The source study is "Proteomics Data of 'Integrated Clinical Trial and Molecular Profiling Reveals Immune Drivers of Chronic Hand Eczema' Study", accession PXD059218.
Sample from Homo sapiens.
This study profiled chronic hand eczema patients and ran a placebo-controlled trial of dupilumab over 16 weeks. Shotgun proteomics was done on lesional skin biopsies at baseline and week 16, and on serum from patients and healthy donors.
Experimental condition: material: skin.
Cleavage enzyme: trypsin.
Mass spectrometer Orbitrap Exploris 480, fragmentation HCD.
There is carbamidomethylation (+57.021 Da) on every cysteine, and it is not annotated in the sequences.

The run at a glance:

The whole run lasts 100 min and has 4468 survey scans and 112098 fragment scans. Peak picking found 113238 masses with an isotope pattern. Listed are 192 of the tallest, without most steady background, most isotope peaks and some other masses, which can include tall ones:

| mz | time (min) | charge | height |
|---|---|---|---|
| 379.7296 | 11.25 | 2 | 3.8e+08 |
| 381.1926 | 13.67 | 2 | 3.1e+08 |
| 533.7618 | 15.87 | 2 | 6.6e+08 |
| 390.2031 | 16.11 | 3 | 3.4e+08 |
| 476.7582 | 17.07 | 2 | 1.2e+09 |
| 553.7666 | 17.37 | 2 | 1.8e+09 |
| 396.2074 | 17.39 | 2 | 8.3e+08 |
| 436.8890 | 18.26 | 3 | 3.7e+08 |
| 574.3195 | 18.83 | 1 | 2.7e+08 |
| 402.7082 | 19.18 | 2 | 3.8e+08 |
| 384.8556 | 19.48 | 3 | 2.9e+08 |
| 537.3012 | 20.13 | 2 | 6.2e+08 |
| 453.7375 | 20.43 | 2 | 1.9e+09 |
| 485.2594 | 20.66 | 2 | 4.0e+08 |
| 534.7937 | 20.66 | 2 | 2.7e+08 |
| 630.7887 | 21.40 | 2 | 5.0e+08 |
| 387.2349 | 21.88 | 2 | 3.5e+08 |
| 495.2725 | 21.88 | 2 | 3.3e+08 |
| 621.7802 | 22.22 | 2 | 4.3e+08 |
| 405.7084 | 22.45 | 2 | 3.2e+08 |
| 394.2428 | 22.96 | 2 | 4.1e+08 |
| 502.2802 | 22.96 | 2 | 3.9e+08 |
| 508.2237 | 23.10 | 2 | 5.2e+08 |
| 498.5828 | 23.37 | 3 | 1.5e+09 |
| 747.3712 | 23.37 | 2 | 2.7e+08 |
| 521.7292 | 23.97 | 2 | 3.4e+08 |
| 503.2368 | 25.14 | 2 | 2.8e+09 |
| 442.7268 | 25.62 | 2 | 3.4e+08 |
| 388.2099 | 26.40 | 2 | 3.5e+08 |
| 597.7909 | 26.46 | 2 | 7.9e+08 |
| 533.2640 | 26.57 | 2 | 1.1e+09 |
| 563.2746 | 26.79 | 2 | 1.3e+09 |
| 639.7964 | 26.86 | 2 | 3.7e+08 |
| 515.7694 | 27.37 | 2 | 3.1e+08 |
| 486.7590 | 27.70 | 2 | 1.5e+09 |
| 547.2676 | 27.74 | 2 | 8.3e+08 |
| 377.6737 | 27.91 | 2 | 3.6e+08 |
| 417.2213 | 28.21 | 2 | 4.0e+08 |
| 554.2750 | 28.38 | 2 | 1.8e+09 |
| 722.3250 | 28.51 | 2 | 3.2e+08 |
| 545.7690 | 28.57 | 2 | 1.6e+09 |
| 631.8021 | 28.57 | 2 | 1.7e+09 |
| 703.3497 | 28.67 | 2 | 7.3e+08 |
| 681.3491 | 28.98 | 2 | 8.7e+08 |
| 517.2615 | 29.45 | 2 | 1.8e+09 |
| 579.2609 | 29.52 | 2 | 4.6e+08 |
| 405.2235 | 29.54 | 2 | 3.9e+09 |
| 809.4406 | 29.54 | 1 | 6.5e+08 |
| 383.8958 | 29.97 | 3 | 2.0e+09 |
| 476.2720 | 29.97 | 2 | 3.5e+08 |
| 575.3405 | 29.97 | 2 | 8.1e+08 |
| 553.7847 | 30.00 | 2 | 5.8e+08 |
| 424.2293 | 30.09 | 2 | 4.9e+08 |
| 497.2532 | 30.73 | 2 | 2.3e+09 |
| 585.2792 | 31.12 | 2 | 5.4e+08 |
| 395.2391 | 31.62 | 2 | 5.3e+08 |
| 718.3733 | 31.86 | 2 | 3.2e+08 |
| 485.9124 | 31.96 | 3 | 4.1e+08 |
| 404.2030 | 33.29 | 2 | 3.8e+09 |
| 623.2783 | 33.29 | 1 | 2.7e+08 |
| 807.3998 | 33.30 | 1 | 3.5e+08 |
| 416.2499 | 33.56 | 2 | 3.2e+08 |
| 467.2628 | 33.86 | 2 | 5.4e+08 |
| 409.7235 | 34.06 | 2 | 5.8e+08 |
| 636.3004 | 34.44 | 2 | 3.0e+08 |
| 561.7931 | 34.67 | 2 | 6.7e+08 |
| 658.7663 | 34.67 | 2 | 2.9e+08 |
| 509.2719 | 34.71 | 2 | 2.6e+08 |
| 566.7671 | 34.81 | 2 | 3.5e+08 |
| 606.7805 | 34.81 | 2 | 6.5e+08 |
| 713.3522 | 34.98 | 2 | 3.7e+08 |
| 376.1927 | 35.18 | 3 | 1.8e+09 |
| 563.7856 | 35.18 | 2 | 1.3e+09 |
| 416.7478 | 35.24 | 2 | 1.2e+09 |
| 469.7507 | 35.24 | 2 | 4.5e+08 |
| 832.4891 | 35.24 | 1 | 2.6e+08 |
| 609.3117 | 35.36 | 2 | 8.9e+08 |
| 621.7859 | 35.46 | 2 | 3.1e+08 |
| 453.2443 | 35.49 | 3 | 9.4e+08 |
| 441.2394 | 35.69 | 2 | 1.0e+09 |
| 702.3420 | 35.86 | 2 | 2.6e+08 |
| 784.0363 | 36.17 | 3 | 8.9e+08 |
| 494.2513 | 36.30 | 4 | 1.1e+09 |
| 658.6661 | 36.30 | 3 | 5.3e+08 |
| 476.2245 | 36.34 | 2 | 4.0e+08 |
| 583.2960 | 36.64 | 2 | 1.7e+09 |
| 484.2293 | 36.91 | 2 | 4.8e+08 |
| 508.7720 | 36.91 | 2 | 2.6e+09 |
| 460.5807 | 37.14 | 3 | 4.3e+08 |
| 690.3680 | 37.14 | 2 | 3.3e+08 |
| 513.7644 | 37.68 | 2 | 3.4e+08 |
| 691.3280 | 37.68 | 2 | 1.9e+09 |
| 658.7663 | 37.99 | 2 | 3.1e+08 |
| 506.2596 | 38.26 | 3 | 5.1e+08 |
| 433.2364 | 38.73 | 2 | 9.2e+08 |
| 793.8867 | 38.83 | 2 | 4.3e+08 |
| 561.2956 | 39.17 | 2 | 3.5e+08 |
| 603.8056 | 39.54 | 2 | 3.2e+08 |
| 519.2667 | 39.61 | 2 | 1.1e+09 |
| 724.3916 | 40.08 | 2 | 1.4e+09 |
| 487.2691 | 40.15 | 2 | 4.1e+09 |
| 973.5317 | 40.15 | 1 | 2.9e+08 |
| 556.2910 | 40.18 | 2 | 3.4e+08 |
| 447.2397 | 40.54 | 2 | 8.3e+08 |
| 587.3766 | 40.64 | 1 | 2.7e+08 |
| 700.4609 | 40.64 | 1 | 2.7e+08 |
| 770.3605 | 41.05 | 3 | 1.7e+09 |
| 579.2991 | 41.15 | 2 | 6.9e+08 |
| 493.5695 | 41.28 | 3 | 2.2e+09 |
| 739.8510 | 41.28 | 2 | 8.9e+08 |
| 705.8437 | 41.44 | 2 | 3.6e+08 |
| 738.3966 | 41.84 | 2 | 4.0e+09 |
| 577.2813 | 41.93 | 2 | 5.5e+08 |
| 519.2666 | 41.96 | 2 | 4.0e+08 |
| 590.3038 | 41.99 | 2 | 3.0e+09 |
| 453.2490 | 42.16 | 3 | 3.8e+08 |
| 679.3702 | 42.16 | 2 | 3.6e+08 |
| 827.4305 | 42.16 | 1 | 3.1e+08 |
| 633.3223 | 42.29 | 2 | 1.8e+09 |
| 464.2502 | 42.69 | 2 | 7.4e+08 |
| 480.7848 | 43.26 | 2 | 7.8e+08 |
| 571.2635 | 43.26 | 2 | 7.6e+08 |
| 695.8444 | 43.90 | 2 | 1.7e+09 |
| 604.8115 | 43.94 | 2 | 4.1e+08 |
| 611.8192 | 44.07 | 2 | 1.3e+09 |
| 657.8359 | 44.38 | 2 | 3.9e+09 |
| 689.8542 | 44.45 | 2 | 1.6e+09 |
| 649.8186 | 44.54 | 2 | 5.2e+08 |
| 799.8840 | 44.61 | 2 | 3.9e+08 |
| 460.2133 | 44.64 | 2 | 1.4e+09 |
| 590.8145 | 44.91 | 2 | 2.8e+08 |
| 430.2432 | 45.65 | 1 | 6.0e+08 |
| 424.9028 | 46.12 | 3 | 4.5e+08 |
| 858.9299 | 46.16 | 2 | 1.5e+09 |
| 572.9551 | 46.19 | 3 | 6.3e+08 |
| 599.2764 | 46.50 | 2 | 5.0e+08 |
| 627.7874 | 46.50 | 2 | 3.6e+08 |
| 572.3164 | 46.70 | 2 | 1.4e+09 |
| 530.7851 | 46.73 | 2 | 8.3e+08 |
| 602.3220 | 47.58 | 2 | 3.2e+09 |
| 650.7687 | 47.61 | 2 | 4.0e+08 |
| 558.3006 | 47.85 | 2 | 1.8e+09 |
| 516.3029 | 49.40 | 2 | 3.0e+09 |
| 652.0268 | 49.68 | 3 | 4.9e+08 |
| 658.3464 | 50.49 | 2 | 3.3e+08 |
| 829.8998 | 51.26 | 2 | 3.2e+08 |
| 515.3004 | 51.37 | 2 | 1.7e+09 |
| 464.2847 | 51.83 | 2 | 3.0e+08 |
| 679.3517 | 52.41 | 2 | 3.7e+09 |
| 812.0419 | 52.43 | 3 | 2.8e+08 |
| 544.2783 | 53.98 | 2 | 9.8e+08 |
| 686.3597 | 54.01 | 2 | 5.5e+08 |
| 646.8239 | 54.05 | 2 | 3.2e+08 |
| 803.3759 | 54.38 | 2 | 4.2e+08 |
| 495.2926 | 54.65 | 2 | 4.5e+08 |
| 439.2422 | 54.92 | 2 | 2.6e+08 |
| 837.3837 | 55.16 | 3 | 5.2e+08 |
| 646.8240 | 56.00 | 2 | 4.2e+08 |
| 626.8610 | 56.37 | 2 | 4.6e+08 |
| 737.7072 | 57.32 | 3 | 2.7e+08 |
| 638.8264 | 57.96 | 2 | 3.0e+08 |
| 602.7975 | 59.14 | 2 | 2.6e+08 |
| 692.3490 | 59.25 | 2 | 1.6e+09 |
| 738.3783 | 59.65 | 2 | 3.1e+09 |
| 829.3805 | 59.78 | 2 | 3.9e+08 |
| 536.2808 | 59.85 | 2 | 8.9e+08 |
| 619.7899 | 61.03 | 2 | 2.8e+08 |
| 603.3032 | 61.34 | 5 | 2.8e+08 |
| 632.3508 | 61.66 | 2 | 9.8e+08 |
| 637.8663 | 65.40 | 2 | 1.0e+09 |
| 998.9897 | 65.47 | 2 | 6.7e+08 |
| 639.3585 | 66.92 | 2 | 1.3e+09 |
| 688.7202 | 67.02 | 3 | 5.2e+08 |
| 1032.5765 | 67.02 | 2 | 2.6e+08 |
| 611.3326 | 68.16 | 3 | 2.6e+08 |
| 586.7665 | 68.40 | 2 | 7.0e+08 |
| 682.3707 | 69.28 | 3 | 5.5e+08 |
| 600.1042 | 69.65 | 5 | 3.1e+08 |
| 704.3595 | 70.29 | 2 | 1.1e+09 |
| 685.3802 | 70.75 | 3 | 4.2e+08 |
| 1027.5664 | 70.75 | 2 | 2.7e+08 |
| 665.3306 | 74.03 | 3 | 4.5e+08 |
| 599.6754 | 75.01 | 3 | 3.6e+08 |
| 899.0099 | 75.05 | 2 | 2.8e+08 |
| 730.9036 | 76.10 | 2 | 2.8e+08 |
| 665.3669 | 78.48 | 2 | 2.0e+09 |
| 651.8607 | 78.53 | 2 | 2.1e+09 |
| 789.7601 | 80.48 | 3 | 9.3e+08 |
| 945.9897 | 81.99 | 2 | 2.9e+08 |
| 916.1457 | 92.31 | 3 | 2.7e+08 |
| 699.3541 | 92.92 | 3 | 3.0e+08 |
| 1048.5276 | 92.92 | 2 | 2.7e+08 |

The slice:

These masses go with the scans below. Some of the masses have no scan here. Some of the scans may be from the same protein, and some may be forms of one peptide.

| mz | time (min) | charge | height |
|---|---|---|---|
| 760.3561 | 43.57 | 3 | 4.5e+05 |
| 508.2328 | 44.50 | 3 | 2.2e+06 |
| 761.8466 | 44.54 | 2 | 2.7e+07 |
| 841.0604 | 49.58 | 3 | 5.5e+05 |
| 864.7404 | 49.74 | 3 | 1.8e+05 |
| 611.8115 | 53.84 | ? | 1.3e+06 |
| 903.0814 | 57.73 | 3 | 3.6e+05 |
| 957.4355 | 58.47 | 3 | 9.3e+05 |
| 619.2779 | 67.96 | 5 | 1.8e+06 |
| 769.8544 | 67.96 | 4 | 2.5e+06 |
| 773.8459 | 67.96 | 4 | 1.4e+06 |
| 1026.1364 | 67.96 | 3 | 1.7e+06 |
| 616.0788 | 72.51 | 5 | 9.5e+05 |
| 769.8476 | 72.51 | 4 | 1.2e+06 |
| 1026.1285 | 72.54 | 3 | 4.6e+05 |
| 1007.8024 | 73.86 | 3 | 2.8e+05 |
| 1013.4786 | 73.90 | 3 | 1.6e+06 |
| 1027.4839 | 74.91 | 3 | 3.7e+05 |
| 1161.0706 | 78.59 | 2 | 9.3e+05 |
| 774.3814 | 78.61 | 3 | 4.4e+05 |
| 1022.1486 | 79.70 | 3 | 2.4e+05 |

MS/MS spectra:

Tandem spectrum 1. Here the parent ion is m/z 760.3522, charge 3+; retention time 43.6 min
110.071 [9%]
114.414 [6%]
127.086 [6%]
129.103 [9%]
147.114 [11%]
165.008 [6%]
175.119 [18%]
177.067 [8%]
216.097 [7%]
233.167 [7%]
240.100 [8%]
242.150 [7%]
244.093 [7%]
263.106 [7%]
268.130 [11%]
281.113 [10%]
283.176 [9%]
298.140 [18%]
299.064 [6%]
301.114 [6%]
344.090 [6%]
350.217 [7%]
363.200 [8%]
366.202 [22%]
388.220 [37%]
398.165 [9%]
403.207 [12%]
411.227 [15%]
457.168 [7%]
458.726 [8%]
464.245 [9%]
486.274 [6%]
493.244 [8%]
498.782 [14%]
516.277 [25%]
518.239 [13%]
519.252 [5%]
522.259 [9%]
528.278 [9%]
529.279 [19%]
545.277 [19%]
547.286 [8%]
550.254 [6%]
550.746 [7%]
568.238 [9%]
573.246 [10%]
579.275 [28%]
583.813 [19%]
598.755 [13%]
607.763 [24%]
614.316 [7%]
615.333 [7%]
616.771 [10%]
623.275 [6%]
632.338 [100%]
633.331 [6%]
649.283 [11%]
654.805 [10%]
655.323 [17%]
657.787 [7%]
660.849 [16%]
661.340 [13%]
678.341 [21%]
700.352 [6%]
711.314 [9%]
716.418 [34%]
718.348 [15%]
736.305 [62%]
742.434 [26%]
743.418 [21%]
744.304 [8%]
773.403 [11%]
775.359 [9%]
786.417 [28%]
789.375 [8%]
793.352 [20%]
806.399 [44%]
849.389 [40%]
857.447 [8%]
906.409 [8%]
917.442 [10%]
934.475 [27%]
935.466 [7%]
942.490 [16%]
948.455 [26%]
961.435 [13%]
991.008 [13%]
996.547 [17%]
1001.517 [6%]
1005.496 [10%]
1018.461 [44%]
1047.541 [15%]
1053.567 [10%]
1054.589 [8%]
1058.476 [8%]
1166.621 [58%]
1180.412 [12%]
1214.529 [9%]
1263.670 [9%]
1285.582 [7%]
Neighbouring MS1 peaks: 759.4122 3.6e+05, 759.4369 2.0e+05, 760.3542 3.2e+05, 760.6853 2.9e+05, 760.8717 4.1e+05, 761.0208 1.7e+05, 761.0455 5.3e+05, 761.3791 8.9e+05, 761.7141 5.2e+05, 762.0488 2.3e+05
Suggested sequence: SQM(ox)QTHISDTSVVLSMDNNR
Confidence in the match: confident
Peak assignments: y6 736.305, y7 849.389, y8 948.455, b11-H2O++ 607.763, y1 175.119, y9 1047.541, y4 518.239, y3 403.207, y5 649.283, b10++ 573.246, b11++ 616.771, Imm-H 110.071, b11-H2O 1214.529, b12-NH3++ 657.787, b2 216.097

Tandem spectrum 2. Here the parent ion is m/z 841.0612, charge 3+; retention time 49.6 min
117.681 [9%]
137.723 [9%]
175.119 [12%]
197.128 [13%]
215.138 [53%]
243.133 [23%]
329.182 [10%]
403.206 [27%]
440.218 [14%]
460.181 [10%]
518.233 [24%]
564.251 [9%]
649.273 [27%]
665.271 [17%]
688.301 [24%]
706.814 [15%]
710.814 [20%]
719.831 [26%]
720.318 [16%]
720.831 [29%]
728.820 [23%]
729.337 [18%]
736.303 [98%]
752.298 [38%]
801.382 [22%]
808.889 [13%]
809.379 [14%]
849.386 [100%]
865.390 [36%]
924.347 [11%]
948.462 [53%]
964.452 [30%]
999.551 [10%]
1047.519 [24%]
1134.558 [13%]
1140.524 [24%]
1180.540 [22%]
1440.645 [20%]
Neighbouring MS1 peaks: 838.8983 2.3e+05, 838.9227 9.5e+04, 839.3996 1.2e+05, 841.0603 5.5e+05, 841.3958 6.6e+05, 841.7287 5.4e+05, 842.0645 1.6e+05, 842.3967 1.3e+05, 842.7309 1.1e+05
Relative to scan 1, the neutral mass is about 242.13 Da heavier. The peaks in common include scan 1's y1, y3, y4, y5, y6, y7, y8 and y9.
Suggested sequence: ELSQM(ox)QTHISDTSVVLSMDNNR
Confidence in the match: fairly confident
Peak assignments: y7 849.386, y6 736.303, y8 948.462, a2 215.138, y3 403.206, y5 649.273, y4 518.233, y9 1047.519, b13-H2O++ 728.820, b2 243.133, y13-NH3++ 710.814, b4-H2O 440.218, y10 1134.558, y1 175.119, int LSQ 329.182

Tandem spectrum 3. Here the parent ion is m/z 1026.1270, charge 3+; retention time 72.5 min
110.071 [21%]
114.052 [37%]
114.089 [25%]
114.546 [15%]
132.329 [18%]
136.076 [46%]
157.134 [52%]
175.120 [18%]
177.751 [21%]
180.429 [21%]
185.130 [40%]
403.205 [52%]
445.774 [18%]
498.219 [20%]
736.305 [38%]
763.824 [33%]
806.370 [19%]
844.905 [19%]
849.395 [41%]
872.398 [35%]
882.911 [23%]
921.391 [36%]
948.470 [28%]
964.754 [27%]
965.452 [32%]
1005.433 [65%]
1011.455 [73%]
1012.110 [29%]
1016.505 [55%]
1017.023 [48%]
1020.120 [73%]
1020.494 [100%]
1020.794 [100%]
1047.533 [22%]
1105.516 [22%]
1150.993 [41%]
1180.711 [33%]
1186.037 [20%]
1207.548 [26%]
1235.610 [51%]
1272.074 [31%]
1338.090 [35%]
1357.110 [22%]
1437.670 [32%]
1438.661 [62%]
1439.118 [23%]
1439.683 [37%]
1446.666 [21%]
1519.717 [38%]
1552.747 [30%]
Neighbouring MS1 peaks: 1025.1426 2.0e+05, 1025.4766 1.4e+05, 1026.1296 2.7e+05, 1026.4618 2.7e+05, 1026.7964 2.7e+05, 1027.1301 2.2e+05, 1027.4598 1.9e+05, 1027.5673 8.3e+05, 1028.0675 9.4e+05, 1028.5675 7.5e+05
Suggested sequence: ALYDAELSQMQTHISDTSVVLSMDNNR + a calcium ion in place of two protons (+37.947 Da) (site open)
Confidence in the match: tentative
Peak assignments: p-H2O+++ 1020.120, a2 157.134, y3 403.205, y11 1235.610, Imm-Y 136.076, y20++ 1150.993, y7 849.395, b2 185.130, y6 736.305, b16++ 921.391, y22++ 1272.074, y8 948.470, y25+++ 964.754, y21++ 1207.548, y9 1047.533, Imm-H 110.071, int MQTH 498.219, b15++ 844.905, y1 175.120

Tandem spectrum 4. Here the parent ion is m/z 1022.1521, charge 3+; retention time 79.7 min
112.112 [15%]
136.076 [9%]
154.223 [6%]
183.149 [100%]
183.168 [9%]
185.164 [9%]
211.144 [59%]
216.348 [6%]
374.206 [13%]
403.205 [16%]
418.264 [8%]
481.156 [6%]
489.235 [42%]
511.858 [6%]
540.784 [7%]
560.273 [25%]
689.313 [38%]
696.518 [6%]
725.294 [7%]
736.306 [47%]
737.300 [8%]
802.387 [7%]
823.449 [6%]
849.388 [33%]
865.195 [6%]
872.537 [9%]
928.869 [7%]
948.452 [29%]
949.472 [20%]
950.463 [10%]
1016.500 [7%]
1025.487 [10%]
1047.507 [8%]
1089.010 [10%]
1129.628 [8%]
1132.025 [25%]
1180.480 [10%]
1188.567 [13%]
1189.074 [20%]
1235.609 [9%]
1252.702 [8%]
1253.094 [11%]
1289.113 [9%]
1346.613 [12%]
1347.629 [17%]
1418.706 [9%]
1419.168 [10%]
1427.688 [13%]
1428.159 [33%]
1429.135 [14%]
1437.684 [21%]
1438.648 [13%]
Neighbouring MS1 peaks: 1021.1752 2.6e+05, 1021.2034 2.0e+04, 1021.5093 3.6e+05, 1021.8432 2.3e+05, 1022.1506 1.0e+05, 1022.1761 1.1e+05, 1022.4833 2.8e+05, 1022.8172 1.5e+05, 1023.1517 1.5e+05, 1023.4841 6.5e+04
Against scan 2, this peptide measures about 543.27 Da heavier. Shared peaks include scan 2's y3, y6, y7 and y8.
Suggested sequence: (+26)-ALYDAELSQMQTHISDTSVVLSMDNNR
Confidence in the match: fairly confident
Peak assignments: a2 183.149, b2 211.144, y6 736.306, b4 489.235, b6 689.313, y7 849.388, y8 948.452, y20++ 1132.025, b5 560.273, y13 1437.684, y21++ isotope 1189.074, y3 403.205, b3 374.206, y21++ 1188.567, y22++ 1253.094, Imm-Y 136.076, y11 1235.609, b7 802.387

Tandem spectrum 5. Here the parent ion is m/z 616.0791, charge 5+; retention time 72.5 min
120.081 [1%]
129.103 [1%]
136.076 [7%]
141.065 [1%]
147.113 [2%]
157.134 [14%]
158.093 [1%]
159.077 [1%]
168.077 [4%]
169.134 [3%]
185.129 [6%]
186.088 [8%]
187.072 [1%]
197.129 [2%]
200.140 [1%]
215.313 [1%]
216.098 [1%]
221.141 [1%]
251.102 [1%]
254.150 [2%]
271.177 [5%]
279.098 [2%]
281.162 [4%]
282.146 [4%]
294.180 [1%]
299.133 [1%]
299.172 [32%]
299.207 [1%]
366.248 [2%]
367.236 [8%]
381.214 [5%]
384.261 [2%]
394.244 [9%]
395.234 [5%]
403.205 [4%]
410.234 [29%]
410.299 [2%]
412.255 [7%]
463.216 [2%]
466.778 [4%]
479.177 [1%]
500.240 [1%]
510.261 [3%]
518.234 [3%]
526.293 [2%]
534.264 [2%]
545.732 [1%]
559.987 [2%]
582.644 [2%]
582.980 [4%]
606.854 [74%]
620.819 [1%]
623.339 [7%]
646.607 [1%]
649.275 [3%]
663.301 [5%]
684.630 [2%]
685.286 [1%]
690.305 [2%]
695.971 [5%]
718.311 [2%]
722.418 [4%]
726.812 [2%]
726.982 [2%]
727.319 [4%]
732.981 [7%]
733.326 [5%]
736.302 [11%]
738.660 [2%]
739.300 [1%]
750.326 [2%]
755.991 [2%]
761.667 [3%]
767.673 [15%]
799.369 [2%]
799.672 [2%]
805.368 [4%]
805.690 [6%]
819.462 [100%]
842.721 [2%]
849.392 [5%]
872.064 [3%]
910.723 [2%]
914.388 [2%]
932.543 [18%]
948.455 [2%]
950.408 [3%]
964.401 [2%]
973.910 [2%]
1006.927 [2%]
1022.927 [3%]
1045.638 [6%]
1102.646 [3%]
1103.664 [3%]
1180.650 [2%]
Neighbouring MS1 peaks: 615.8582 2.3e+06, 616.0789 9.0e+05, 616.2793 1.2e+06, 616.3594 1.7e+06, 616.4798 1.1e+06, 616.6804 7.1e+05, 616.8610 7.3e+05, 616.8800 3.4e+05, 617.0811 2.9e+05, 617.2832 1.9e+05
Against scan 4, this peptide measures about 11.92 Da heavier. The peaks in common include scan 4's y3, y6, y7 and y8.
Suggested sequence: ALYDAELSQMQTHISDTSVVLSMDNNR with a calcium ion in place of two protons (+37.947 Da) (unlocalised)
Confidence in the match: fairly confident
Peak assignments: y20+++ 767.673, a2 157.134, y6 736.302, Imm-Y 136.076, b2 185.129, y18+++ 695.971, b6 663.301, y7 849.392, y21+++ 805.368, y3 403.205, y5 649.275, y23+++ 872.064, y4 518.234, y19+++ 738.660, b4 463.216, y8 948.455, b18-NH3++ 1006.927, b5 534.264, y1-NH3 158.093, y4-NH3++ 251.102

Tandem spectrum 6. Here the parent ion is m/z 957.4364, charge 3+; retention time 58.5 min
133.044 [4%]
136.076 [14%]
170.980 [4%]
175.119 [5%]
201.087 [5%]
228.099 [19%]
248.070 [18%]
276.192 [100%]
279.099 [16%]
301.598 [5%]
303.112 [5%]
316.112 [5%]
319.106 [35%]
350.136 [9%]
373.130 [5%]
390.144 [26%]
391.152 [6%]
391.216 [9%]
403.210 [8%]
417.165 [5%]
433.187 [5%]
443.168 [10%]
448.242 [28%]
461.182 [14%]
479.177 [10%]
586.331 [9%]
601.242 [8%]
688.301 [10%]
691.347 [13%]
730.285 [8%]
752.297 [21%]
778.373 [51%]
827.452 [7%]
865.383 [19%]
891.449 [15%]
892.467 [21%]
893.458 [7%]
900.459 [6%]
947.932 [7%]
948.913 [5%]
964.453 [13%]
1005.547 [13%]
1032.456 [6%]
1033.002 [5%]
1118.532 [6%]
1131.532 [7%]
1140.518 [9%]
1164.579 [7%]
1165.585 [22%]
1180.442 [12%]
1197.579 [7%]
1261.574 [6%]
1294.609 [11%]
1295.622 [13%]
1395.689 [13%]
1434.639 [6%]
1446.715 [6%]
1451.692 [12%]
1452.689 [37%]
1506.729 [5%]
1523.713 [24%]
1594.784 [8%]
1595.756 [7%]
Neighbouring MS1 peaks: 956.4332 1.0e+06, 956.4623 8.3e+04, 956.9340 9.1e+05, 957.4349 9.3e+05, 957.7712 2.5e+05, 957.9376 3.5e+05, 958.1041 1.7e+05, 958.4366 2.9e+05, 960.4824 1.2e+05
Suggested sequence: YDAELSQMQTHISDTSVVLSM(ox)DNNR
Confidence in the match: fairly confident
Peak assignments: y6 752.297, y7 865.383, b2 279.099, Imm-Y 136.076, y8 964.453, y6-CH4SO 688.301, b4 479.177, b3 350.136, y3 403.210, y8-CH4SO 900.459, y1 175.119

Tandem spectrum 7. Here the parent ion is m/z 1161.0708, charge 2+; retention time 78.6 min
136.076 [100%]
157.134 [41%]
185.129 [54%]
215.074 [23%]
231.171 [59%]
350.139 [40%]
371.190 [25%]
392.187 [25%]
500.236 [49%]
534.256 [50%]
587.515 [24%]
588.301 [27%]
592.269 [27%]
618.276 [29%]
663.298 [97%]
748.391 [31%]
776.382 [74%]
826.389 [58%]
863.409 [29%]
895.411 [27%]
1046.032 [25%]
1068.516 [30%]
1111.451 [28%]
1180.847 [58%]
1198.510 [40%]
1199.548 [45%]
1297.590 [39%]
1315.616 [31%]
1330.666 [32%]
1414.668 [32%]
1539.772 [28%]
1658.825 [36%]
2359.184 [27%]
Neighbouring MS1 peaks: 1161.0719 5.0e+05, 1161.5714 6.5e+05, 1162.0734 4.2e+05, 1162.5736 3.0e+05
Compared with scan 5, this peptide measures about 755.23 Da lighter. Shared peaks include scan 5's b2, b5 and b6.
Suggested sequence: ALYDAELSQMQTHISDTSVVL
Confidence in the match: fairly confident
Peak assignments: Imm-Y 136.076, b6 663.298, b7 776.382, y2 231.171, b2 185.129, b5 534.256, a2 157.134, y12 1330.666, a7 748.391, b8 863.409

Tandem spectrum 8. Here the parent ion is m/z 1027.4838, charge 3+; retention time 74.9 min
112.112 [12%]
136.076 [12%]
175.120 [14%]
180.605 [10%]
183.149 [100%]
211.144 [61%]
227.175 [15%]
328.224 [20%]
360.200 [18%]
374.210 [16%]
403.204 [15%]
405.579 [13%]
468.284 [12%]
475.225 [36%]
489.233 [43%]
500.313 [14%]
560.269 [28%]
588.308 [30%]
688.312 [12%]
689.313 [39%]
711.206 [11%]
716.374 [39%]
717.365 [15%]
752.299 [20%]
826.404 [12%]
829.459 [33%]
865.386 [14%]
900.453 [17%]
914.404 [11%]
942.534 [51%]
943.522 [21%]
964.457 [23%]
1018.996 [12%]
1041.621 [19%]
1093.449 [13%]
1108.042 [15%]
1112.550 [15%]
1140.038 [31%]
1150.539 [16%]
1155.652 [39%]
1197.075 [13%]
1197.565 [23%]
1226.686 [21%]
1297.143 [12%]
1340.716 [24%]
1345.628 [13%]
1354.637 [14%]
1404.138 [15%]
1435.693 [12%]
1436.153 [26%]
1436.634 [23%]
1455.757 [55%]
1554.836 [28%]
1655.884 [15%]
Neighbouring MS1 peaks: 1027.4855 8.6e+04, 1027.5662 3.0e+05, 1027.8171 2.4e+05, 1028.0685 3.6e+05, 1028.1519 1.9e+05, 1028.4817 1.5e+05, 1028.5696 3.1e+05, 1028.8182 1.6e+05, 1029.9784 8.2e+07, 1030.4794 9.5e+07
Suggested sequence: (+26)-ALYDAELSQMQTHISDTSVVLSM(ox)DNNR
Confidence in the match: tentative
Peak assignments: a2 183.149, b2 211.144, b4 489.233, b6 689.313, y20++ 1140.038, b5 560.269, y8 964.457, y13-NH3 1436.634, y6 752.299, y8-CH4SO 900.453, y10 1150.539, b3 374.210, y3 403.204, y1 175.120, y7 865.386, y24-NH3++ 1345.628, Imm-Y 136.076

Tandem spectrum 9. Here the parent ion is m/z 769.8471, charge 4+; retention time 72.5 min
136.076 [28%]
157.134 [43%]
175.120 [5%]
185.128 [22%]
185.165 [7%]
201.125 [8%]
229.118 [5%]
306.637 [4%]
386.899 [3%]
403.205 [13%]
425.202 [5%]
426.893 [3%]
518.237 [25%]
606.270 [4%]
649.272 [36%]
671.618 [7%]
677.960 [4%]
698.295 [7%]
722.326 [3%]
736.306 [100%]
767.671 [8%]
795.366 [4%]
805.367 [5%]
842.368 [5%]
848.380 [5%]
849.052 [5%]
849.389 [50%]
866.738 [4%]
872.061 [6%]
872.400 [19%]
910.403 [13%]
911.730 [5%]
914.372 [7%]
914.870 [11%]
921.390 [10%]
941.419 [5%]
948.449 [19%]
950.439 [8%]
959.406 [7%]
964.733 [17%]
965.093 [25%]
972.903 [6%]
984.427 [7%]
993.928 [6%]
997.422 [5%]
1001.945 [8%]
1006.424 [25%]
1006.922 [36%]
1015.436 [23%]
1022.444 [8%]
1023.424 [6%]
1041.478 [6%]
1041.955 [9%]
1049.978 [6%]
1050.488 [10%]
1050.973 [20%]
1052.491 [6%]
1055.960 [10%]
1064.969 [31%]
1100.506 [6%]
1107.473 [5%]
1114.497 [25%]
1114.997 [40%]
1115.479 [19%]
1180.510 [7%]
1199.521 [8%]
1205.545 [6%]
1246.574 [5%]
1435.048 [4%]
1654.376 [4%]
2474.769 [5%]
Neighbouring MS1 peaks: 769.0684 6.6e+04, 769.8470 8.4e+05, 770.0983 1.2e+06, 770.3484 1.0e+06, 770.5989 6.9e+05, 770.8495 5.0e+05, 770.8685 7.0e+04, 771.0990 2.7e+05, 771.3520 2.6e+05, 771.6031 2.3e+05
The same neutral mass as scan 5, in a different charge state and at about the same time. The peaks in common include that scan's y4, y5, y6, y7, y8, y20+++, y21+++ and y23+++.
Suggested sequence: ALYDAELSQMQTHISDTSVVLSMDNNR + a calcium ion in place of two protons (+37.947 Da) (site open)
Confidence in the match: fairly confident
Peak assignments: y6 736.306, y7 849.389, a2 157.134, b20++ isotope 1114.997, b18-NH3++ 1006.922, y5 649.272, b19++ 1064.969, Imm-Y 136.076, y4 518.237, b20++ 1114.497, b18-H2O++ 1006.424, b18++ 1015.436, b2 185.128, y8 948.449, y23+++ isotope 872.400, y3 403.205, y24+++ 910.403, b19-H2O++ 1055.960, b16++ 921.390, y20+++ 767.671, int LS 201.125, y23+++ 872.061, b22-H2O++ 1205.545, y19++ 1107.473, y22+++ 848.380, y21+++ 805.367, y1 175.120, y7++ 425.202

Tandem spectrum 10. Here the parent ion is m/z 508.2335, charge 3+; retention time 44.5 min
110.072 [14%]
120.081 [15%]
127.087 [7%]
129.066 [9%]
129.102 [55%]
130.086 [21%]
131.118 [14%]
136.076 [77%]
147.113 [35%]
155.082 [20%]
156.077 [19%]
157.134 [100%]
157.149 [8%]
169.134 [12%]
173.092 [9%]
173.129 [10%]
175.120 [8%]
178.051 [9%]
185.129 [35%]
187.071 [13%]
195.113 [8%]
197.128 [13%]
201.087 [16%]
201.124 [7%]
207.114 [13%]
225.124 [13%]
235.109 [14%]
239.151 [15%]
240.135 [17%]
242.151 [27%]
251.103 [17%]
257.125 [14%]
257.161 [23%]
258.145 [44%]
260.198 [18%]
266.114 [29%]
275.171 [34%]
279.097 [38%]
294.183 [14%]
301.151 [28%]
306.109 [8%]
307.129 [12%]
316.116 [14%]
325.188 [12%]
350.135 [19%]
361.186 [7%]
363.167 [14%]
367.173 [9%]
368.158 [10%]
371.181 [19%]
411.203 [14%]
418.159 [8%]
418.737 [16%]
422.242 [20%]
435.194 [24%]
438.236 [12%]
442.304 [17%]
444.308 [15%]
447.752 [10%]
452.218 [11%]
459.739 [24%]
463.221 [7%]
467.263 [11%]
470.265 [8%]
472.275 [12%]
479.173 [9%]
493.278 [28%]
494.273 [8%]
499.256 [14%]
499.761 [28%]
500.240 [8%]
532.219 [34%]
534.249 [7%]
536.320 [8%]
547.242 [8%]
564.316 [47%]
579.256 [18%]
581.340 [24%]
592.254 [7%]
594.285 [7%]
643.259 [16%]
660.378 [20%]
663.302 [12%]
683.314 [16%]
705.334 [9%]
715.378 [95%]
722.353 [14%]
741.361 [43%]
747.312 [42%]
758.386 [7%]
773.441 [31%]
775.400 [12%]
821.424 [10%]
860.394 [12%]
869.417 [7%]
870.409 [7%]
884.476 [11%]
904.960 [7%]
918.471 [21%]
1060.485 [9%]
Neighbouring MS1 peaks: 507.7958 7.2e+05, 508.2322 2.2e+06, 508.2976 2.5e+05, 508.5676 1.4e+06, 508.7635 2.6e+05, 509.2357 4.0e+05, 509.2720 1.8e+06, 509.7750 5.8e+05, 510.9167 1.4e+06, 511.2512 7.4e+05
Relative to scan 7, this peptide measures about 798.45 Da lighter. Shared peaks include that scan's b2 and b6. Moved by the same mass: that scan's y12 to 532.219 (y4 here).
Suggested sequence: ALYDAELSQM(ox)QTH
Confidence in the match: fairly confident
Peak assignments: a2 157.134, Imm-Y 136.076, y6 747.312, b2 185.129, y4 532.219, int YDA 350.135, y1 156.077, y6-CH4SO 683.314, int DAE 316.116, Imm-H 110.072, y2 257.125, y7 860.394, b6 663.302, y3-NH3 368.158, y3-H2O 367.173, y2++ 129.066, b4 463.221

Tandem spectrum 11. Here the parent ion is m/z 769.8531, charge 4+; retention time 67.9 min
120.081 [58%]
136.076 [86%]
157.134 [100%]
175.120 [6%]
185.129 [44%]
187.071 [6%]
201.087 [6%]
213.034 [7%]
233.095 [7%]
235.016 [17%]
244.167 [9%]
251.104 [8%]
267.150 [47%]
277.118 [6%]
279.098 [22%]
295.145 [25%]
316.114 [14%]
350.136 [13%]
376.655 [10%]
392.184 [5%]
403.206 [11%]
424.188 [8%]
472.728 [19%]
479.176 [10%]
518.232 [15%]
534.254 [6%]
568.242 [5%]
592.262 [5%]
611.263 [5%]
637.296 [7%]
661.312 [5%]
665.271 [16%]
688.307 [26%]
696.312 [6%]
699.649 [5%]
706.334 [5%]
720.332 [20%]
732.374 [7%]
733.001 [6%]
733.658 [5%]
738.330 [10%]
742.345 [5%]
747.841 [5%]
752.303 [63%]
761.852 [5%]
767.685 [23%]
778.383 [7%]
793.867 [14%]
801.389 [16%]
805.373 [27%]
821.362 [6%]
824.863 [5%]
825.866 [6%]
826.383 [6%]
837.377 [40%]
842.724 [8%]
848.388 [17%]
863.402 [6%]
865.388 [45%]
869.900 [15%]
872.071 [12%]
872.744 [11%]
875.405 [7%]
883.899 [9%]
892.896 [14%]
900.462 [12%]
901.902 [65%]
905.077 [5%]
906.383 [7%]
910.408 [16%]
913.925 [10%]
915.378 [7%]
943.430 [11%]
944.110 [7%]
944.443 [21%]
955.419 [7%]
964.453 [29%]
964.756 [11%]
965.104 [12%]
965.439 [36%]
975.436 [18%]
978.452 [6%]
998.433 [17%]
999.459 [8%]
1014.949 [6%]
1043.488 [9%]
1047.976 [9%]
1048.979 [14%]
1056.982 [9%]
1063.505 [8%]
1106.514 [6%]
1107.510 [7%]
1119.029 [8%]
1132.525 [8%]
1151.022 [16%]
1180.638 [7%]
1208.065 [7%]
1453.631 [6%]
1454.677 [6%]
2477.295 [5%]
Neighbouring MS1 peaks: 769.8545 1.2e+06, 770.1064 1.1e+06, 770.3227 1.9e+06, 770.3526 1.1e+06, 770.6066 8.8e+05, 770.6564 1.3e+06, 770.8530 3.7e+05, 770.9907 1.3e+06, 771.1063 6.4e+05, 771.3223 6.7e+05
Compared with scan 6, the neutral mass is about 206.10 Da heavier. The peaks in common include scan 6's y1, y3, y6, y7 and y8.
Suggested sequence: ALYDAELSQMQTHISDTSVVLSM(ox)DNNR, carrying a sodium ion in place of a proton (+21.982 Da) at an undetermined site
Confidence in the match: fairly confident
Peak assignments: a2 157.134, Imm-Y 136.076, y6 752.303, y7 865.388, b2 185.129, y8 964.453, y21+++ 805.373, y6-CH4SO 688.307, y20+++ 767.685, int YD 279.098, y22+++ 848.388, b18-H2O++ 998.433, y5 665.271, y20++ 1151.022, b14++ 801.389, y24+++ 910.408, y4 518.232, int DAE 316.114, int YDA 350.136, y23+++ 872.071, y8-CH4SO 900.462, y3 403.206, y25+++ 964.756, int YDAE 479.176, y6++ 376.655, y16++ 913.925, y13++ 738.330, b19-H2O++ 1047.976, y18++ 1043.488, b19++ 1056.982, y4-NH3++ 251.104, y7-H2O++ 424.188, y9 1063.505, y19++ 1107.510, b17-NH3++ 955.419, b20++ 1106.514, int DA 187.071, int AE 201.087, b8 863.402, b5 534.254, y1 175.120, int LYD 392.184

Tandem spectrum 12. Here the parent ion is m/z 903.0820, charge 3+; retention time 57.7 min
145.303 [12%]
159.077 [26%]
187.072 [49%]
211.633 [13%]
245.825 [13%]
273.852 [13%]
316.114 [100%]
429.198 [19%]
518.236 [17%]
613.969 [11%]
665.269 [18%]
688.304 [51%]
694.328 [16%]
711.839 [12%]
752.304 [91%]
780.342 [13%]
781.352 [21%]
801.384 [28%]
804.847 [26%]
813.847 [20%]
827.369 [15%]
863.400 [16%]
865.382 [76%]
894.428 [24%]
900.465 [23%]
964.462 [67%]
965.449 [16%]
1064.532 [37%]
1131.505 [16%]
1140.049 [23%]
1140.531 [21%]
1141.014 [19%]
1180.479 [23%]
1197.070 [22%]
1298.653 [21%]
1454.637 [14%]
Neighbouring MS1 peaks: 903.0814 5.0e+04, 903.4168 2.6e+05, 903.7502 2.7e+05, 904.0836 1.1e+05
Against scan 6, the neutral mass is about 163.06 Da lighter. The peaks in common include that scan's y6, y7 and y8. Moved by the same mass: that scan's b3 to 187.072 (b2 here), b4 to 316.114 (b3 here).
Suggested sequence: DAELSQMQTHISDTSVVLSM(ox)DNNR
Confidence in the match: fairly confident
Peak assignments: b3 316.114, y6 752.304, y7 865.382, y8 964.462, y6-CH4SO 688.304, b2 187.072, y7-CH4SO 801.384, a2 159.077, y16-NH3++ 894.428, b15-H2O++ 813.847, b4 429.198, y5 665.269, y4 518.236, y20-NH3++ 1131.505, b16-H2O++ 863.400

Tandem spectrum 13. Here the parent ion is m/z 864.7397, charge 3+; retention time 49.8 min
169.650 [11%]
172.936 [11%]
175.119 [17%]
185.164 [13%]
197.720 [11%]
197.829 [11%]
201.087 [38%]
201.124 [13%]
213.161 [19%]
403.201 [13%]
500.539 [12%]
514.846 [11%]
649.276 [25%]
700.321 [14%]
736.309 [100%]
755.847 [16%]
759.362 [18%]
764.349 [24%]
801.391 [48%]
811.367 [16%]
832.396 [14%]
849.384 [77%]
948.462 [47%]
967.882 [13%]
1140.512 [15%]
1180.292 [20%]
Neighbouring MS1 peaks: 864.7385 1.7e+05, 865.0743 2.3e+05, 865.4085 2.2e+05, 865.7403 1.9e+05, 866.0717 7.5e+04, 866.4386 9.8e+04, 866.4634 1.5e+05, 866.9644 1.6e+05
Against scan 2, the neutral mass is about 71.04 Da heavier. The peaks in common include that scan's y1, y3, y5, y6, y7 and y8.
Suggested sequence: AELSQM(ox)QTHISDTSVVLSMDNNR
Confidence in the match: fairly confident
Peak assignments: y6 736.309, y7 849.384, y8 948.462, b2 201.087, y5 649.276, b14-H2O++ 764.349, int VL 213.161, y1 175.119, int VL-CO 185.164, y3 403.201, int LS 201.124

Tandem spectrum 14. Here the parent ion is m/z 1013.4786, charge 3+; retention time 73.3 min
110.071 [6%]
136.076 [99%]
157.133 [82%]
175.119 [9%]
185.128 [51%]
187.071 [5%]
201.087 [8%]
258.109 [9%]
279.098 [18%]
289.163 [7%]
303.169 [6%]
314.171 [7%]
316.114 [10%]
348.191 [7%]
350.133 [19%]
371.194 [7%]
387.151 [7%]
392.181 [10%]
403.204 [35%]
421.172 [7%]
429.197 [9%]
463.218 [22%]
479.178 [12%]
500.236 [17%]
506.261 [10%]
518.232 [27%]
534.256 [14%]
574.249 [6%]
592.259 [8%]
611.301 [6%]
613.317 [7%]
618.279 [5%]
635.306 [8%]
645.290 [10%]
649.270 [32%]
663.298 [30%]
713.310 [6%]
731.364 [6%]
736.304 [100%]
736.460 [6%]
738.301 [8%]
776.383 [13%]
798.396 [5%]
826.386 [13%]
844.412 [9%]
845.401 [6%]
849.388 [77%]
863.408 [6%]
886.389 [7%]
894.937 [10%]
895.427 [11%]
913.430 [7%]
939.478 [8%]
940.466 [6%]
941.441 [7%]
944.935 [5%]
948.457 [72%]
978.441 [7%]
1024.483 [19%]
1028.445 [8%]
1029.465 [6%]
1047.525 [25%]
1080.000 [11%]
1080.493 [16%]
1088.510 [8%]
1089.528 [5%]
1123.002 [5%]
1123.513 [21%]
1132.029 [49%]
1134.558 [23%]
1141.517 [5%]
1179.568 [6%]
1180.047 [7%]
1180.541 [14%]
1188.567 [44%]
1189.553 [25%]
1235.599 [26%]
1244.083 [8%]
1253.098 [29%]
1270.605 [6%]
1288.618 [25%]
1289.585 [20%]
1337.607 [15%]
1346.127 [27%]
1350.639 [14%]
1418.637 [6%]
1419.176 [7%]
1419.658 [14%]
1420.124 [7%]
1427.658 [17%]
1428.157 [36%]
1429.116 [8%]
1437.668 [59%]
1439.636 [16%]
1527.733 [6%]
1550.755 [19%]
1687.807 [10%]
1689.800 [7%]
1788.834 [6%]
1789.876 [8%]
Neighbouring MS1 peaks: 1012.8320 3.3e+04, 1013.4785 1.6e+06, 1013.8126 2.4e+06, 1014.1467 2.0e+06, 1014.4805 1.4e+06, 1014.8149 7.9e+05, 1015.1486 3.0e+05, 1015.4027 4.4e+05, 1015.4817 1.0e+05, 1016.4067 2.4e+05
Compared with scan 4, the neutral mass is about 26.02 Da lighter. Shared peaks include that scan's y6, y7, y8, y11, y13, y20++, y21++ and y22++. Shifted by that mass: scan 4's b2 to 185.128, b3 to 348.191, b4 to 463.218, b5 to 534.256, b6 to 663.298.
Suggested sequence: ALYDAELSQMQTHISDTSVVLSMDNNR
Confidence in the match: confident
Peak assignments: y6 736.304, Imm-Y 136.076, a2 157.133, y7 849.388, y8 948.457, y13 1437.668, b2 185.128, y20++ 1132.029, y21++ 1188.567, y25++ isotope 1428.157, y3 403.204, y5 649.270, b6 663.298, y22++ 1253.098, y4 518.232, y24++ 1346.127, y11 1235.599, y23++ 1288.618, y9 1047.525, y10 1134.558, b4 463.218, y20-NH3++ 1123.513, y18++ 1024.483, y14 1550.755, int YDA 350.133, int YD 279.098, y25++ 1427.658, y19-NH3++ isotope 1080.493, y24-NH3++ 1337.607, y12 1350.639, y21-NH3++ isotope 1180.541, b5 534.256, y13-H2O 1419.658, b7 776.383, int YDAE 479.178, y19-NH3++ 1080.000, int DAE 316.114, b6-H2O 645.290, a5 506.261, y15 1687.807, int LYD 392.181, y16++ 894.937, y15++ 844.412, y1 175.119, int DAEL 429.197, int AE 201.087, a6 635.306, y22-H2O++ 1244.083, y19++ 1088.510, y2 289.163, b3 348.191, int AEL 314.171, y21-NH3++ 1180.047, y21-H2O++ 1179.568, b8-H2O 845.401, y16 1788.834, b8 863.408, y25-H2O++ 1418.637, Imm-H 110.071, int DA 187.071

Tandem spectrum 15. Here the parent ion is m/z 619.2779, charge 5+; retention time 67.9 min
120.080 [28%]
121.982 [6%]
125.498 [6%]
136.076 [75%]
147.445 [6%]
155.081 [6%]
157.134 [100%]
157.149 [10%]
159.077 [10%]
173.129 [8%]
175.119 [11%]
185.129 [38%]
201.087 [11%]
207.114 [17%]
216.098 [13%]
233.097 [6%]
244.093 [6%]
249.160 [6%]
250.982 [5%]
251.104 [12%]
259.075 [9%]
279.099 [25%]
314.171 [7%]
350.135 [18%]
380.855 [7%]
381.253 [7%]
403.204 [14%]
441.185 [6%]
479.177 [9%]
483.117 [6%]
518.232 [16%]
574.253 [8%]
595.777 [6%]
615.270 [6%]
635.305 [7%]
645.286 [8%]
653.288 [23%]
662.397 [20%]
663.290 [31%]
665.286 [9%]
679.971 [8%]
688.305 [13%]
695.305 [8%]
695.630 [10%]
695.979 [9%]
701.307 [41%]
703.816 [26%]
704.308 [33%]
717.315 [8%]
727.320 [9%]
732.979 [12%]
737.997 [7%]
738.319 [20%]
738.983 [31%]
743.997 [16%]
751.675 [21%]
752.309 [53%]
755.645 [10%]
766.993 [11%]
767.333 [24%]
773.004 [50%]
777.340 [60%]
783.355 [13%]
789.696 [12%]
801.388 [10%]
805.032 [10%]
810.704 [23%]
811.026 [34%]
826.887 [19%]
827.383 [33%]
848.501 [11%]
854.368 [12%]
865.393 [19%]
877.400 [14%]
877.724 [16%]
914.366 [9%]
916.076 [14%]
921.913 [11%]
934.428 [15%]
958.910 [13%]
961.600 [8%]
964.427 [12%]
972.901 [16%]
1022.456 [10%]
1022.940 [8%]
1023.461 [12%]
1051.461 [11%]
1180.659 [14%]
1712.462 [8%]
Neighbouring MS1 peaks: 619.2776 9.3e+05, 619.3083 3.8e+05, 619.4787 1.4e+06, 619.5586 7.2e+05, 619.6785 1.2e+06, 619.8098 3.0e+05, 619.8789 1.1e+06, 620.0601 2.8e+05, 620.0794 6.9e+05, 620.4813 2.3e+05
Compared with scan 9, the neutral mass is about 15.99 Da heavier. The peaks in common include scan 9's b2, y1, y3 and y4. Shifted by that mass, divided by the ion's charge: that scan's y6 to 752.309, y7 to 865.393, y20+++ to 773.004, y21+++ to 810.704, y23+++ to 877.400.
Suggested sequence: ALYDAELSQMQTHISDTSVVLSM(ox)DNNR with a calcium ion in place of two protons (+37.947 Da) (unlocalised)
Confidence in the match: fairly confident
Peak assignments: a2 157.134, Imm-Y 136.076, y6 752.309, y20+++ 773.004, y18+++ 701.307, b2 185.129, b6 663.290, y21+++ 810.704, y7 865.393, int YDA 350.135, y19+++ 743.997, y4 518.232, y3 403.204, y23+++ 877.400, y6-CH4SO 688.305, y4-NH3++ 251.104, y18++ 1051.461, y16++ 921.913, y1 175.119, b14++ 801.388, int YDAE 479.177, b6-H2O 645.286, a6 635.305, int AEL 314.171

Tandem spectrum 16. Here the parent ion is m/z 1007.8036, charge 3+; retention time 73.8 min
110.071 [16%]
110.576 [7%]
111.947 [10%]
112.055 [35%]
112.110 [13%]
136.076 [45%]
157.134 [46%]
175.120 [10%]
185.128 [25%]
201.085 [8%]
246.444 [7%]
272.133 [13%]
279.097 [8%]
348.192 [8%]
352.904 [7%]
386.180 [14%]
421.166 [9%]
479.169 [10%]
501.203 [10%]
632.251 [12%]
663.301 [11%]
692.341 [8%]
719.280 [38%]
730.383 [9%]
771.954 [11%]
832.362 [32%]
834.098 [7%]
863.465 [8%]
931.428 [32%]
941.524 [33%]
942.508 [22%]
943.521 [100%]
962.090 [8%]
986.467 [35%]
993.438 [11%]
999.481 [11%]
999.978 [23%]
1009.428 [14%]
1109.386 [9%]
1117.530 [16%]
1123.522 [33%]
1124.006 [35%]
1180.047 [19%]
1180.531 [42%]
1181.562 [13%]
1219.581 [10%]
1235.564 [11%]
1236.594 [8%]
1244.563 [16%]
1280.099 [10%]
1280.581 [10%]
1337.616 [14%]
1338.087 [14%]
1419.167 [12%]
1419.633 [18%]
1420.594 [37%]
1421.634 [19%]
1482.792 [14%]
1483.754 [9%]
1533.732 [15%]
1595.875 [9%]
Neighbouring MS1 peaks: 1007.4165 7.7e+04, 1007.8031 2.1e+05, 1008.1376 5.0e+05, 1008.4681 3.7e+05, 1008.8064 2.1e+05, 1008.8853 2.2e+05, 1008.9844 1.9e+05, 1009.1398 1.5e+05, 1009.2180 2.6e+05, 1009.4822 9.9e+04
Relative to scan 14, this peptide measures about 17.03 Da lighter. The peaks in common include that scan's b2, b3, b6 and y1. Shifted by that mass: that scan's y2 to 272.133, y3 to 386.180, y4 to 501.203, y5 to 632.251, y6 to 719.280.
Suggested sequence: ALYDAELSQMQTHISDTSVVLSMDNN(-nh3)R
Confidence in the match: tentative
Competing matches: ALYDAELSQMQTHISDTSVVLSMDN(-nh3)NR - doubtful
Peak assignments for the leading candidate: a2 157.134, Imm-Y 136.076, y6 719.280, y20++ 1123.522, y7 832.362, y8 931.428, b2 185.128, y21++ 1180.047, y22++ 1244.563, y10 1117.530, Imm-H 110.071, y14 1533.732, y3 386.180, y24++ 1337.616, y2 272.133, y25++ 1419.167, y5 632.251, b6 663.301, y22-H2O++ 1235.564, y23++ 1280.099, y1 175.120, y4 501.203, int YD 279.097, b3 348.192

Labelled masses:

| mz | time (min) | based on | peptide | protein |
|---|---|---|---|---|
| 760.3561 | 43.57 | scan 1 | SQM(ox)QTHISDTSVVLSMDNNR | KRT6A (or a close relative) |
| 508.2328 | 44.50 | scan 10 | ALYDAELSQM(ox)QTH | KRT6A (or a close relative) |
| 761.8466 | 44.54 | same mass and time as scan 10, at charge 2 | ALYDAELSQM(ox)QTH | KRT6A (or a close relative) |
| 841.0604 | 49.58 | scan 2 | ELSQM(ox)QTHISDTSVVLSMDNNR | KRT6A (or a close relative) |
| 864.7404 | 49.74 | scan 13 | AELSQM(ox)QTHISDTSVVLSMDNNR | KRT6A (or a close relative) |
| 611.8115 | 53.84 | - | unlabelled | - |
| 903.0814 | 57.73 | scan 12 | DAELSQMQTHISDTSVVLSM(ox)DNNR | KRT6A (or a close relative) |
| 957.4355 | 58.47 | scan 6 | YDAELSQMQTHISDTSVVLSM(ox)DNNR | KRT6A (or a close relative) |
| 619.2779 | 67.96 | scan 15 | ALYDAELSQMQTHISDTSVVLSM(ox)DNNR and a calcium ion in place of two protons (+37.947 Da), position not fixed by the fragments | KRT6A (or a close relative) |
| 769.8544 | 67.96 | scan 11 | ALYDAELSQMQTHISDTSVVLSM(ox)DNNR, carrying a sodium ion in place of a proton (+21.982 Da) at an undetermined site | KRT6A (or a close relative) |
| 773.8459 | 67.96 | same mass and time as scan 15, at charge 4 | ALYDAELSQMQTHISDTSVVLSM(ox)DNNR, carrying a calcium ion in place of two protons (+37.947 Da) at an undetermined site | KRT6A (or a close relative) |
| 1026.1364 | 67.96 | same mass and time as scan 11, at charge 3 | ALYDAELSQMQTHISDTSVVLSM(ox)DNNR + a sodium ion in place of a proton (+21.982 Da) (site open) | KRT6A (or a close relative) |
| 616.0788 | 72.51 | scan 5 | ALYDAELSQMQTHISDTSVVLSMDNNR and a calcium ion in place of two protons (+37.947 Da), position not fixed by the fragments | KRT6A (or a close relative) |
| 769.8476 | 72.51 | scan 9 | ALYDAELSQMQTHISDTSVVLSMDNNR with a calcium ion in place of two protons (+37.947 Da); the site is not settled | KRT6A (or a close relative) |
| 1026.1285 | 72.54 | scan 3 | ALYDAELSQMQTHISDTSVVLSMDNNR and a calcium ion in place of two protons (+37.947 Da), position not fixed by the fragments (only a guess) | KRT6A (or a close relative), if the peptide is right |
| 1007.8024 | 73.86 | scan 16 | ALYDAELSQMQTHISDTSVVLSMDNN(-nh3)R (uncertain) | KRT6A (or a close relative), if the peptide is right |
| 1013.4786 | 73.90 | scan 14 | ALYDAELSQMQTHISDTSVVLSMDNNR | KRT6A (or a close relative) |
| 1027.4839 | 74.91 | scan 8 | (+26)-ALYDAELSQMQTHISDTSVVLSM(ox)DNNR (only a guess) | KRT6A (or a close relative), if the peptide is right |
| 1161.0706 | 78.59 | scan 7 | ALYDAELSQMQTHISDTSVVL | KRT6A (or a close relative) |
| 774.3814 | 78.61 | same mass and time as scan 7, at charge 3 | ALYDAELSQMQTHISDTSVVL | KRT6A (or a close relative) |
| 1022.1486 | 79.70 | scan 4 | (+26)-ALYDAELSQMQTHISDTSVVLSMDNNR | KRT6A (or a close relative) |

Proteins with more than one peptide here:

- Scans 1, 2, 4, 5, 6, 7, 9, 10, 11, 12, 13, 14 and 15: 8 peptides of Keratin, type II cytoskeletal 6A (KRT6A, P02538). These scans cover residues 300-326 of its 564 residues. Each could also come from a close relative. Scans 3, 8 and 16 may belong here too.